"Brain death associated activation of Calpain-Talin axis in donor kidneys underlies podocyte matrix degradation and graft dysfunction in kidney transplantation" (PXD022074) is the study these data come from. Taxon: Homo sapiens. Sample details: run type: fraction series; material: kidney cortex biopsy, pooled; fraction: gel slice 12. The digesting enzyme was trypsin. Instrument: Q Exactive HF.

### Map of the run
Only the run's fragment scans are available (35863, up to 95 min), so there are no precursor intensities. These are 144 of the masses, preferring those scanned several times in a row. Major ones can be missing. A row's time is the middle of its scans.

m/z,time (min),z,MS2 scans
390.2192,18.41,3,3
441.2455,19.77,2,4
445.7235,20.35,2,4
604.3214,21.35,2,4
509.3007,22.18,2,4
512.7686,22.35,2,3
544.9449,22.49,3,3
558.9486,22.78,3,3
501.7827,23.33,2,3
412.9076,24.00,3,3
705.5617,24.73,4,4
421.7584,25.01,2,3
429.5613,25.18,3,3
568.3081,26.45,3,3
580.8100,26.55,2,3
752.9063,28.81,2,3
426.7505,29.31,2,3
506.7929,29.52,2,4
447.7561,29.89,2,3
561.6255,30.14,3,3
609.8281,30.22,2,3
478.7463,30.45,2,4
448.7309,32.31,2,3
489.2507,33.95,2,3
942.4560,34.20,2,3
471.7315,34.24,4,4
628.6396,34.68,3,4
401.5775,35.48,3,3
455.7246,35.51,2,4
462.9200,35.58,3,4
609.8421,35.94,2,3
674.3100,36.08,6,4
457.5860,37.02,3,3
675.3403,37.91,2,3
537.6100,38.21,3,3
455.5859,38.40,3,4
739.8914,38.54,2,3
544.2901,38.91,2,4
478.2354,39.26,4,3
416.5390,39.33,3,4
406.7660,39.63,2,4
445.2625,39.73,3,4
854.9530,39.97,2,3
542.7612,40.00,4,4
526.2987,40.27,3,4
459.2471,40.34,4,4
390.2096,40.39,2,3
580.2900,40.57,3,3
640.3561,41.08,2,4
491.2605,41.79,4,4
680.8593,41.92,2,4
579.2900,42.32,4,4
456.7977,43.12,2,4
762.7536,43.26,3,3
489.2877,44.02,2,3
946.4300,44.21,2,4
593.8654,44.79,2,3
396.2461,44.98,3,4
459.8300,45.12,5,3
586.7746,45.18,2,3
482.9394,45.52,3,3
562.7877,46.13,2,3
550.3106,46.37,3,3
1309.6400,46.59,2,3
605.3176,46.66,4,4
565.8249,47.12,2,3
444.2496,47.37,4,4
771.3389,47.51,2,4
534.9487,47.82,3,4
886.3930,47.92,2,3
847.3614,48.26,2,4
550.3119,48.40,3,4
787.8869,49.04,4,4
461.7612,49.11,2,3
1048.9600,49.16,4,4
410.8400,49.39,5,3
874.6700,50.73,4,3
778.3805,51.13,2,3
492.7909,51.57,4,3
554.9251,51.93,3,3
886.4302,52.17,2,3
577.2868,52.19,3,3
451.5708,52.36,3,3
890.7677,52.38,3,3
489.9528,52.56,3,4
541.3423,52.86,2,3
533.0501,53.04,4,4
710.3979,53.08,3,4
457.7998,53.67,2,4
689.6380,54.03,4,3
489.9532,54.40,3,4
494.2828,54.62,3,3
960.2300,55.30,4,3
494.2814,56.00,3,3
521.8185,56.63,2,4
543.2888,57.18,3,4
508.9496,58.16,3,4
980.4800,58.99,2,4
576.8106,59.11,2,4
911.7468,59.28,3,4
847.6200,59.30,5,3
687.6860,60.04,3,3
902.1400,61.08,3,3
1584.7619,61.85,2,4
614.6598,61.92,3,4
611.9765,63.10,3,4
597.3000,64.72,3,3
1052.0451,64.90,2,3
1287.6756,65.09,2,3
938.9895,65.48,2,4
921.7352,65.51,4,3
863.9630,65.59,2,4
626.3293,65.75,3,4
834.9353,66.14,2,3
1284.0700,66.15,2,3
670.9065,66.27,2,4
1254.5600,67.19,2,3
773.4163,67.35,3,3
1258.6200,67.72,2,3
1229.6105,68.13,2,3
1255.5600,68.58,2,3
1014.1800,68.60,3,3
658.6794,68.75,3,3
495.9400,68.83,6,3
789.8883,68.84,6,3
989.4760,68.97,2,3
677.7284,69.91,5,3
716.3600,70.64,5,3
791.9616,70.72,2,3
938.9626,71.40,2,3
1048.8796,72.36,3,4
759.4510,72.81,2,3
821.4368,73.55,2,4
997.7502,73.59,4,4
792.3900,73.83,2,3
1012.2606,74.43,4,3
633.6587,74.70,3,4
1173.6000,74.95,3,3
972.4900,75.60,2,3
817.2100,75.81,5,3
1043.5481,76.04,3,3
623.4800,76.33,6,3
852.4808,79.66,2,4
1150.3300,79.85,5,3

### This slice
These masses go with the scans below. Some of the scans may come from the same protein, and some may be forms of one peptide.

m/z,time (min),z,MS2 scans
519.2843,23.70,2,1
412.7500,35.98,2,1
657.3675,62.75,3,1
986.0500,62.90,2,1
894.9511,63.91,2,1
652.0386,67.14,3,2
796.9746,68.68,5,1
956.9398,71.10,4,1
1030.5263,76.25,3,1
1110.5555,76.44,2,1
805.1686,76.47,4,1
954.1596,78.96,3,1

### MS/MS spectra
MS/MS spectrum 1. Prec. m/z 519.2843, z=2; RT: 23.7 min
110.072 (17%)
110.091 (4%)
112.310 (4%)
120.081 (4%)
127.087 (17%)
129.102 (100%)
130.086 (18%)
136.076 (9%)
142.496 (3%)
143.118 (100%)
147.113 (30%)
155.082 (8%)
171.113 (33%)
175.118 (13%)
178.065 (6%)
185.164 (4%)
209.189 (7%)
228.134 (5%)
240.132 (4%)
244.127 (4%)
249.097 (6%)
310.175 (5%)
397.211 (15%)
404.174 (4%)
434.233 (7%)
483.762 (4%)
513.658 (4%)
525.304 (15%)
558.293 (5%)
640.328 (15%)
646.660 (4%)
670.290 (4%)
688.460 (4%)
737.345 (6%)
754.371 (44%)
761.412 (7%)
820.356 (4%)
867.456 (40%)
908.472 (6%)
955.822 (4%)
Top hit: AVINDKSYK (prob. 99%)
Source protein: UDP-glucuronosyltransferase 1A9 (UGT1A9, O60656) (or a close relative)
Peak assignments: 129.102 (y1-H2O), 130.086 (y1-NH3), 136.076 (imm(Y)), 143.118 (a2), 147.113 (y1), 171.113 (b2), 228.134 (int(IN)), 244.127 (int(DK)), 310.175 (y2), 397.211 (y3), 434.233 (y7++), 483.762 (y8++), 525.304 (y4), 640.328 (y5), 737.345 (y6-NH3), 754.371 (y6), 867.456 (y7)

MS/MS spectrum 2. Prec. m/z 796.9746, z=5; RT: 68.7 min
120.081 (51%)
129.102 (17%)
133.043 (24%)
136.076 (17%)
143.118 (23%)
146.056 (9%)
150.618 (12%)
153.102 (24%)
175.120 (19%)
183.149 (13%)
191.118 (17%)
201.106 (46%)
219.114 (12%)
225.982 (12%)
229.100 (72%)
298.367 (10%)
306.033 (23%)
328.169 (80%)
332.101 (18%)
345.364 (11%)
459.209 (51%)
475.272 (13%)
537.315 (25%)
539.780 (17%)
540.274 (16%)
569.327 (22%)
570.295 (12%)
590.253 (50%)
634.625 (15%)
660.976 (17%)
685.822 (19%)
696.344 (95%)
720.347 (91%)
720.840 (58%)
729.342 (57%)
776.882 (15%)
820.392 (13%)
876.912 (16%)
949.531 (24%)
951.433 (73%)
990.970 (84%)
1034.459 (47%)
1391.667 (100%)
Top hit: AFITHAGSHGVYESIC[+57.0215]NGVPMVMMPLFGDQMDNAKR (prob. 90%)
Source protein: UDP-glucuronosyltransferase 1A9 (UGT1A9, O60656) (or a close relative)
Peak assignments: 120.081 (imm(F)), 133.043 (imm(C(cam))), 136.076 (imm(Y)), 175.120 (y1), 191.118 (a2), 201.106 (b2-H2O), 219.114 (b2), 229.100 (int(PM)), 328.169 (int(VPM)), 332.101 (int(C[+57.0215]NG)), 459.209 (int(PMVM)), 539.780 (b11++), 570.295 (b5), 590.253 (int(PMVMM)), 634.625 (b18+++), 660.976 (y17+++), 685.822 (b13++), 696.344 (y12++), 720.347 (b14-H2O++), 729.342 (b14++), 776.882 (b15-H2O++), 820.392 (b23+++), 876.912 (y15++), 951.433 (b18++), 990.970 (y17++), 1034.459 (y9), 1391.667 (y12)

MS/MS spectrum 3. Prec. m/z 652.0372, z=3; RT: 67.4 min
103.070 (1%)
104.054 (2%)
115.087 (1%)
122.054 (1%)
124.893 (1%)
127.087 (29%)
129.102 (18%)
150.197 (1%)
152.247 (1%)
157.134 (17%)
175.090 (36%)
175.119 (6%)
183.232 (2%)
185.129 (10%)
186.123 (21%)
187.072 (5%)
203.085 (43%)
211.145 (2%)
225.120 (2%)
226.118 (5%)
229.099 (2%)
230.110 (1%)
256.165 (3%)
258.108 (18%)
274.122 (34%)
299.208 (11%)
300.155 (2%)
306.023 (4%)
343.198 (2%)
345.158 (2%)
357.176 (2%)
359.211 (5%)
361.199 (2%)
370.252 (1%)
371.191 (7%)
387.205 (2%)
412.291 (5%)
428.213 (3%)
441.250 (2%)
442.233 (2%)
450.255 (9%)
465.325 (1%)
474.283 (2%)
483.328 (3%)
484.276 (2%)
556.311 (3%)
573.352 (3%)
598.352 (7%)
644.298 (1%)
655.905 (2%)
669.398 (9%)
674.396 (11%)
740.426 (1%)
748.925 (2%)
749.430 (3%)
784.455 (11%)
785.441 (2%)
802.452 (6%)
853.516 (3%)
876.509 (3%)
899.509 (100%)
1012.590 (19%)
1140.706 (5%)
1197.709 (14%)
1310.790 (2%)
Top hit: AMAIADALGKIPQTVLWR (prob. 99%)
Source protein: UDP-glucuronosyltransferase 1A9 (UGT1A9, O60656) (or a close relative)
Peak assignments: 104.054 (imm(M)), 157.134 (int(AI-CO)), 175.090 (a2), 175.119 (y1), 185.129 (int(AI)), 186.123 (int(GK)), 187.072 (int(AD)), 203.085 (b2), 211.145 (int(IP)), 226.118 (int(PQ)), 256.165 (int(AIA)), 258.108 (int(ADA)), 274.122 (b3), 299.208 (int(LGK)), 300.155 (int(IAD)), 357.176 (int(DALG)), 359.211 (a4), 361.199 (y2), 371.191 (int(AIAD)), 387.205 (b4), 412.291 (int(LGKI)), 441.250 (y7-H2O++), 450.255 (y7++), 474.283 (y3), 573.352 (y4), 644.298 (b7), 655.905 (y11++), 674.396 (y5), 740.426 (y13-NH3++), 748.925 (y13++), 749.430 (y13++ iso1), 784.455 (y14++), 785.441 (y6-NH3), 802.452 (y6), 876.509 (y16++), 899.509 (y7), 1012.590 (y8), 1140.706 (y9), 1197.709 (y10), 1310.790 (y11)

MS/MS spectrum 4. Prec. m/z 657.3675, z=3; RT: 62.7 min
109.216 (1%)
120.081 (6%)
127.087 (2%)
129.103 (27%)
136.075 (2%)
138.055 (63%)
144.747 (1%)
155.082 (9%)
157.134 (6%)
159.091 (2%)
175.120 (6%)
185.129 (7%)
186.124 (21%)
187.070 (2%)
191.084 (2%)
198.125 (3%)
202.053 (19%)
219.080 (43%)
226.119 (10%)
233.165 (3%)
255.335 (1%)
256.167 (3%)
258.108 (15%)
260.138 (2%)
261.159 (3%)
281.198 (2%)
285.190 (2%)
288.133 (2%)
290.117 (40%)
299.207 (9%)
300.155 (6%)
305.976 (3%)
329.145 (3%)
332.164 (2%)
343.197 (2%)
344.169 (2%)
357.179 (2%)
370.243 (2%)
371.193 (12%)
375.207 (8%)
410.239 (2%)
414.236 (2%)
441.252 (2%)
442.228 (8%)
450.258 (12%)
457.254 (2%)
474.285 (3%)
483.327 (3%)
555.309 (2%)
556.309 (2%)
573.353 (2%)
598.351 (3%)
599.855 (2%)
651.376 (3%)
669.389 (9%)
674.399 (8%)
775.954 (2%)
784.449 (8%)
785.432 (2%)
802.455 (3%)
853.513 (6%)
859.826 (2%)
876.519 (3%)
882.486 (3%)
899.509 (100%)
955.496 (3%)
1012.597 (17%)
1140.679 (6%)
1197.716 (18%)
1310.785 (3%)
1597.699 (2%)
Against scan 3, this peptide measures about 15.99 Da heavier. Recurring here: scan 3's y6, y7, y7++, y8, y10, y11, y14++ and y16++. Shifted by that mass: that scan's b2 to 219.080, b3 to 290.117.
Top hit: AM[+15.9949]AIADALGKIPQTVLWR (prob. 99%)
Source protein: UDP-glucuronosyltransferase 1A9 (UGT1A9, O60656) (or a close relative)
Peak assignments: 155.082 (b2-CH4SO), 157.134 (int(AI-CO)), 159.091 (imm(W)), 175.120 (y1), 185.129 (int(AI)), 186.124 (int(GK)), 187.070 (int(AD)), 191.084 (a2), 219.080 (b2), 226.119 (b3-CH4SO), 256.167 (int(AIA)), 258.108 (int(ADA)), 290.117 (b3), 299.207 (int(LGK)), 300.155 (int(IAD)), 332.164 (int(M[+15.9949]AI)), 344.169 (y2-NH3), 357.179 (int(DALG)), 370.243 (int(ALGK)), 371.193 (int(AIAD)), 410.239 (b5-CH4SO), 441.252 (y7-H2O++), 450.258 (y7++), 457.254 (y3-NH3), 474.285 (y3), 573.353 (y4), 651.376 (parent-H2O+++), 674.399 (y5), 784.449 (y14++), 785.432 (y6-NH3), 802.455 (y6), 876.519 (y16++), 882.486 (y7-NH3), 899.509 (y7), 1012.597 (y8), 1140.679 (y9), 1197.716 (y10), 1310.785 (y11)

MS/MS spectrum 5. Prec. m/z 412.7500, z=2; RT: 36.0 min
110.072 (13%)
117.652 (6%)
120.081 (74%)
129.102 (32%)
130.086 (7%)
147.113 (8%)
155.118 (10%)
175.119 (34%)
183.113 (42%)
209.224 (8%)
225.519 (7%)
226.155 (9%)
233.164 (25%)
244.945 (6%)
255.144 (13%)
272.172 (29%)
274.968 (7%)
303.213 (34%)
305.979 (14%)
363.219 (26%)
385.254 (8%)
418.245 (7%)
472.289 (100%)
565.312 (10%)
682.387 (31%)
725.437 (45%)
Top hit: unassigned

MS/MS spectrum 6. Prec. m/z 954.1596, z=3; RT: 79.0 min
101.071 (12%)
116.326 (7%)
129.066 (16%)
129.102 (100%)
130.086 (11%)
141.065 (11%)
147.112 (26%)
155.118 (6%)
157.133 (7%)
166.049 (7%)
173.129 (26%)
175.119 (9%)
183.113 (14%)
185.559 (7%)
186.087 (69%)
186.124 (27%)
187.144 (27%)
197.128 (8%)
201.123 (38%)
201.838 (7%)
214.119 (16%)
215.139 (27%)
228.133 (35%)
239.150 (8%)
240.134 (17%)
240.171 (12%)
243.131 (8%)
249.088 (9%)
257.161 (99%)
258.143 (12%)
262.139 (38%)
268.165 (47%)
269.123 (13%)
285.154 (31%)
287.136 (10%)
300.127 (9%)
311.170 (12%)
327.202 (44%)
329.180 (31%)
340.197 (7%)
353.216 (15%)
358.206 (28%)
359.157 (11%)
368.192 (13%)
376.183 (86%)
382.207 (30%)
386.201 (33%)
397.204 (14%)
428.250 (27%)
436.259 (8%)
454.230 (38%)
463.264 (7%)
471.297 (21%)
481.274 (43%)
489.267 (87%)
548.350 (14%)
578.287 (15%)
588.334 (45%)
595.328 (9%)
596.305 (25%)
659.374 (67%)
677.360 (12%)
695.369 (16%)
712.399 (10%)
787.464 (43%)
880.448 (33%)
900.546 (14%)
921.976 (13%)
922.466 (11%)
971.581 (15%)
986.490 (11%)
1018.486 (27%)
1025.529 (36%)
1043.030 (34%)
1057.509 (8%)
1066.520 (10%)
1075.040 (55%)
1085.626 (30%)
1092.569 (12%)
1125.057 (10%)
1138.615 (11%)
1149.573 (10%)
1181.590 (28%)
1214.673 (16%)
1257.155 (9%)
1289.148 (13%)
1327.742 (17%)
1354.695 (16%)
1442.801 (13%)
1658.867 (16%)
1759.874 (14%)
Top hit: GAGVTLNVLEM[+15.9949]TSEDLENALKAVINDK (prob. 99%)
Source protein: UDP-glucuronosyltransferase 1A9 (UGT1A9, O60656) (or a close relative)
Peak assignments: 101.071 (a2), 129.066 (b2), 129.102 (y1-H2O), 130.086 (y1-NH3), 147.112 (y1), 173.129 (int(VT-CO)), 183.113 (int(VT-H2O)), 186.087 (b3), 186.124 (int(NV-CO)), 187.144 (int(TL-CO)), 197.128 (int(TL-H2O)), 201.123 (int(VT)), 214.119 (int(NV)), 215.139 (int(TL)), 228.133 (int(LN)), 240.134 (int(GVT-H2O)), 243.131 (int(LE)), 249.088 (int(M[+15.9949]T)), 257.161 (a4), 258.143 (int(GVT)), 262.139 (y2), 285.154 (b4), 311.170 (int(TLN-H2O)), 327.202 (int(LNV)), 329.180 (int(TLN)), 358.206 (a5), 359.157 (y3-NH3), 368.192 (b5-H2O), 376.183 (y3), 386.201 (b5), 428.250 (int(VTLN)), 481.274 (b6-H2O), 489.267 (y4), 588.334 (y5), 595.328 (b7-H2O), 596.305 (b7-NH3), 659.374 (y6), 695.369 (b8-NH3), 712.399 (b8), 787.464 (y7), 880.448 (y16++), 900.546 (y8), 971.581 (y9), 986.490 (y18-CH4SO++), 1018.486 (y18++), 1043.030 (y19-CH4SO++), 1066.520 (y19-NH3++), 1075.040 (y19++), 1085.626 (y10), 1181.590 (y21++), 1214.673 (y11), 1327.742 (y12), 1442.801 (y13), 1658.867 (y15), 1759.874 (y16)

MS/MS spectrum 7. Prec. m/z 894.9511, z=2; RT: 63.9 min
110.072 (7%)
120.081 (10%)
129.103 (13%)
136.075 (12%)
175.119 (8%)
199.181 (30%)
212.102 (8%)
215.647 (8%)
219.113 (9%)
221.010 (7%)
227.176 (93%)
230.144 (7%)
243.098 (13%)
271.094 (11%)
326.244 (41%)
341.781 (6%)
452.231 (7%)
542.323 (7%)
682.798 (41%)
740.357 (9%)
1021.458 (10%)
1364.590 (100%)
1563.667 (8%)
Top hit: LLVVPMDGSHWFTMR (prob. 90%)
Source protein: UDP-glucuronosyltransferase 1A9 (UGT1A9, O60656)
Peak assignments: 110.072 (imm(H)), 120.081 (imm(F)), 175.119 (y1), 199.181 (a2), 227.176 (b2), 326.244 (b3), 682.798 (y11++), 740.357 (y5), 1021.458 (y8), 1364.590 (y11)

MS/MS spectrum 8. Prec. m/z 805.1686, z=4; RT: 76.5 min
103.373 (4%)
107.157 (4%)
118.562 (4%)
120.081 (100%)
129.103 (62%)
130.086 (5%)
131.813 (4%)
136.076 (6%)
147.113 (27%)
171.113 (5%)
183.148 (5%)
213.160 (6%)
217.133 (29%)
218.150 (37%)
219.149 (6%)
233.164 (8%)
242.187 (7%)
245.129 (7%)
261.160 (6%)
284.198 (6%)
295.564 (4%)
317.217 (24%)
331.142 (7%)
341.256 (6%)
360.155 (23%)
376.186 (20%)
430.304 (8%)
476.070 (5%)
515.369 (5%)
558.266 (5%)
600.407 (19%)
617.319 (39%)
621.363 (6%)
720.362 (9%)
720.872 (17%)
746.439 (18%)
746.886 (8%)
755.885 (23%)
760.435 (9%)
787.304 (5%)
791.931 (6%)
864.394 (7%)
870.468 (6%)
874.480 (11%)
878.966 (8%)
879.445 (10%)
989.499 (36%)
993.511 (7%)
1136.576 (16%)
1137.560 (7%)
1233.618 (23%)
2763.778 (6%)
Top hit: KLVEYLKESSFDAVFLDPFDNC[+57.0215]GLIVAK (prob. 99%)
Source protein: UDP-glucuronosyltransferase 1A9 (UGT1A9, O60656)
Peak assignments: 120.081 (imm(F)), 129.103 (y1-H2O), 130.086 (y1-NH3), 136.076 (imm(Y)), 147.113 (y1), 171.113 (int(AV)), 213.160 (int(LV)), 217.133 (int(PF-CO)), 218.150 (y2), 233.164 (int(FL-CO)), 242.187 (b2), 245.129 (int(PF)), 261.160 (int(FL)), 284.198 (int(GLI)), 317.217 (y3), 331.142 (int(C[+57.0215]GL)), 341.256 (b3), 360.155 (int(DPF)), 376.186 (int(FLD)), 430.304 (y4), 600.407 (y6), 617.319 (y11++), 720.362 (b12++), 746.439 (b6), 746.886 (b13-H2O++), 755.885 (b13++), 760.435 (y7), 874.480 (y8), 878.966 (b15++), 989.499 (y9), 1136.576 (y10), 1233.618 (y11)

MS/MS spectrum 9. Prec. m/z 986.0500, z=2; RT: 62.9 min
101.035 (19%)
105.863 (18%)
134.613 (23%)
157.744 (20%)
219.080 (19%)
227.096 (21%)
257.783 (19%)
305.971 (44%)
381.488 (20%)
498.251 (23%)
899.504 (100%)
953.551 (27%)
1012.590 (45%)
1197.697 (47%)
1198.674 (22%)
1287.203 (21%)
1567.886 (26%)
Top hit: AM[+15.9949]AIADALGKIPQTVLWR picked at isotope +1 (prob. 90%)
Source protein: UDP-glucuronosyltransferase 1A9 (UGT1A9, O60656) (or a close relative)
Peak assignments: 219.080 (b2), 899.504 (y7), 1012.590 (y8), 1197.697 (y10), 1567.886 (y14)

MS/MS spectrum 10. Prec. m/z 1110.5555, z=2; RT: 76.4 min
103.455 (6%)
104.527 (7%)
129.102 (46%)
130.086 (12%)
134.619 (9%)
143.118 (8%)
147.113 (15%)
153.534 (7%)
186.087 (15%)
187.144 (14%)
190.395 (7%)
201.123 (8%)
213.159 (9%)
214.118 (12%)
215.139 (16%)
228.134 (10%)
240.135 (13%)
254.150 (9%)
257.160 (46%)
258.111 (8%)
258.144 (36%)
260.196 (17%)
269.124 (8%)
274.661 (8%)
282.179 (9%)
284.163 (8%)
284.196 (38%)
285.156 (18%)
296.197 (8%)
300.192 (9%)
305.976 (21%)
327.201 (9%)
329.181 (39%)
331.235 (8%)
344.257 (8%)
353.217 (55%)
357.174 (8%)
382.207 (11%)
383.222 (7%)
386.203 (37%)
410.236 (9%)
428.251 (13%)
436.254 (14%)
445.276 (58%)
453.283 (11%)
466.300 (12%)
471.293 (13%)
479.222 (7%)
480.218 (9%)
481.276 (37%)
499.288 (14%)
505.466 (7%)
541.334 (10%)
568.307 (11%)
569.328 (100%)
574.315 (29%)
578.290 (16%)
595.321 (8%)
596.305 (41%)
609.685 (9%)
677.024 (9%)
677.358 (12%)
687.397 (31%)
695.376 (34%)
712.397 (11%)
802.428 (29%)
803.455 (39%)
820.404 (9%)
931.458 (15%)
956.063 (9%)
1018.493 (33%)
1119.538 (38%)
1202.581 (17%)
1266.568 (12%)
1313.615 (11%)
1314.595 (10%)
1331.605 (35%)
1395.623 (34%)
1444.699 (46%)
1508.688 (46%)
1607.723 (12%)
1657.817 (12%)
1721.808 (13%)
Against scan 6, this peptide measures about 640.36 Da lighter. Shared peaks include scan 6's b3, b4, b5, b8 and y1. Shifted by that mass: that scan's y10 to 445.276 (y4 here), y11 to 574.315 (y5 here), y12 to 687.397 (y6 here), y13 to 802.428 (y7 here), y15 to 1018.493 (y9 here).
Top hit: GAGVTLNVLEM[+15.9949]TSEDLENALK (prob. 99%)
Source protein: UDP-glucuronosyltransferase 1A9 (UGT1A9, O60656) (or a close relative)
Peak assignments: 129.102 (y1-H2O), 130.086 (y1-NH3), 147.113 (y1), 186.087 (b3), 228.134 (int(AGV)), 240.135 (int(GVT-H2O)), 257.160 (a4), 258.144 (int(GVT)), 260.196 (y2), 285.156 (b4), 327.201 (int(LNV)), 329.181 (int(TLN)), 331.235 (y3), 357.174 (int(LEN)), 386.203 (b5), 428.251 (y4-NH3), 445.276 (y4), 471.293 (a6), 481.276 (b6-H2O), 499.288 (b6), 574.315 (y5), 595.321 (b7-H2O), 596.305 (b7-NH3), 687.397 (y6), 695.376 (b8-NH3), 712.397 (b8), 802.428 (y7), 931.458 (y8), 1018.493 (y9), 1119.538 (y10), 1202.581 (y11-CH4SO), 1266.568 (y11), 1395.623 (y12), 1508.688 (y13), 1657.817 (y15-CH4SO), 1721.808 (y15)

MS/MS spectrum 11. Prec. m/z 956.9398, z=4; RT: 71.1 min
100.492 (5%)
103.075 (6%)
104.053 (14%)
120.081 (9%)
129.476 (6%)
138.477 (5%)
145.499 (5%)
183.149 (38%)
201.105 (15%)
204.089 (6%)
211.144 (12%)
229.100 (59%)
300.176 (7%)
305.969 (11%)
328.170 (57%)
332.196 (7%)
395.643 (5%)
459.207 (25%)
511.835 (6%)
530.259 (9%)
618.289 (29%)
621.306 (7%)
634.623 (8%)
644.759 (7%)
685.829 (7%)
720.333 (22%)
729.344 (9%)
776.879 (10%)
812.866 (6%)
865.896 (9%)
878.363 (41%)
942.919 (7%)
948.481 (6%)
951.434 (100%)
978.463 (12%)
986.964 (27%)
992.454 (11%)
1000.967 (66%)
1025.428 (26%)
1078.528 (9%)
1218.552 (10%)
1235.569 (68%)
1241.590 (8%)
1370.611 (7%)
Against scan 2, this peptide measures about 156.11 Da lighter. Shared peaks include scan 2's b13++, b14++, b18++ and b18+++. Moved by the same mass, divided by the ion's charge: scan 2's y9 to 878.363 (y8 here), y12 to 1235.569 (y11 here), y12++ to 618.289 (y11++ here).
Top hit: AFITHAGSHGVYESIC[+57.0215]NGVPMVMMPLFGDQMDNAK (prob. 90%)
Source protein: UDP-glucuronosyltransferase 1A9 (UGT1A9, O60656) (or a close relative)
Peak assignments: 104.053 (imm(M)), 120.081 (imm(F)), 183.149 (int(PL-CO)), 201.105 (b2-H2O), 211.144 (int(PL)), 229.100 (int(PM)), 328.170 (int(VPM)), 332.196 (b3), 459.207 (int(PMVM)), 530.259 (int(PLFGD)), 618.289 (y11++), 621.306 (b12++), 634.623 (b18+++), 685.829 (b13++), 720.333 (b14-H2O++), 729.344 (b14++), 776.879 (b15-H2O++), 865.896 (b16++), 878.363 (y8), 942.919 (b18-NH3++), 951.434 (b18++), 992.454 (b19-NH3++), 1000.967 (b19++), 1025.428 (y9), 1078.528 (b11), 1218.552 (y11-NH3), 1235.569 (y11), 1241.590 (b12)

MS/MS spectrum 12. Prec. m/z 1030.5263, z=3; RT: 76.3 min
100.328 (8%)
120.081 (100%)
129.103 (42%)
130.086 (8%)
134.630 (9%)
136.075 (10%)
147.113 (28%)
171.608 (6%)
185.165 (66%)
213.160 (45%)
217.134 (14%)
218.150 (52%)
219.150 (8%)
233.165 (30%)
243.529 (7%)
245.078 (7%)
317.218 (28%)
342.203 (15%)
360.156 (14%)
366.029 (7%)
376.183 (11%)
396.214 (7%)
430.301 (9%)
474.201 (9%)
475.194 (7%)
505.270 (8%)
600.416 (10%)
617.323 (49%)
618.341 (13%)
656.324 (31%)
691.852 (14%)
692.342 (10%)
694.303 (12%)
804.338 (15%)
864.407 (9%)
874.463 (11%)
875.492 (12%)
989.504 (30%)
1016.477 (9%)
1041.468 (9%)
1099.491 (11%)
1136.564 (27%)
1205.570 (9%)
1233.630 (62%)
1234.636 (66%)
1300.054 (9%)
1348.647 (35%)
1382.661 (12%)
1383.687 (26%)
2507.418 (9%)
Compared with scan 8, the neutral mass is about 128.09 Da lighter. The peaks in common include that scan's y2, y3, y4, y6, y9, y10, y11 and y11++. Shifted by that mass, divided by the ion's charge: that scan's b6 to 618.341 (b5 here), b12++ to 656.324 (b11++ here), b13++ to 691.852 (b12++ here).
Top hit: LVEYLKESSFDAVFLDPFDNC[+57.0215]GLIVAK (prob. 99%)
Source protein: UDP-glucuronosyltransferase 1A9 (UGT1A9, O60656)
Peak assignments: 120.081 (imm(F)), 129.103 (y1-H2O), 130.086 (y1-NH3), 136.075 (imm(Y)), 147.113 (y1), 185.165 (a2), 213.160 (b2), 218.150 (y2), 317.218 (y3), 342.203 (b3), 360.156 (int(DPF)), 430.301 (y4), 474.201 (int(PFDN)), 505.270 (b4), 600.416 (y6), 617.323 (y11++), 618.341 (b5), 656.324 (b11++), 691.852 (b12++), 875.492 (b7), 989.504 (y9), 1136.564 (y10), 1233.630 (y11), 1234.636 (y11 iso1), 1348.647 (y12), 1382.661 (b12)

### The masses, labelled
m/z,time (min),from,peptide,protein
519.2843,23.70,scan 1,AVINDKSYK,UGT1A9 (or a close relative)
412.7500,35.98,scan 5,unassigned,-
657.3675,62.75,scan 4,AM[+15.9949]AIADALGKIPQTVLWR,UGT1A9 (or a close relative)
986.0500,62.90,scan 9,AM[+15.9949]AIADALGKIPQTVLWR picked at isotope +1,UGT1A9 (or a close relative)
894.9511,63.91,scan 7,LLVVPMDGSHWFTMR,UGT1A9
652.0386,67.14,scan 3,AMAIADALGKIPQTVLWR,UGT1A9 (or a close relative)
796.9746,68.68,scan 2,AFITHAGSHGVYESIC[+57.0215]NGVPMVMMPLFGDQMDNAKR,UGT1A9 (or a close relative)
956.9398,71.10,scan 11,AFITHAGSHGVYESIC[+57.0215]NGVPMVMMPLFGDQMDNAK,UGT1A9 (or a close relative)
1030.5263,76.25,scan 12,LVEYLKESSFDAVFLDPFDNC[+57.0215]GLIVAK,UGT1A9
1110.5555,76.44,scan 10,GAGVTLNVLEM[+15.9949]TSEDLENALK,UGT1A9 (or a close relative)
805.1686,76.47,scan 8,KLVEYLKESSFDAVFLDPFDNC[+57.0215]GLIVAK,UGT1A9
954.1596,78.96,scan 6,GAGVTLNVLEM[+15.9949]TSEDLENALKAVINDK,UGT1A9 (or a close relative)

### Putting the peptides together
- Scans 1, 2, 3, 4, 6, 7, 8, 9, 10, 11 and 12: 9 peptides of UDP-glucuronosyltransferase 1A9 (UGT1A9, O60656). These scans cover residues 28-42, 132-159, 316-333, 365-400 and 405-434 of its 530 residues. 6 of the peptides could also come from a close relative.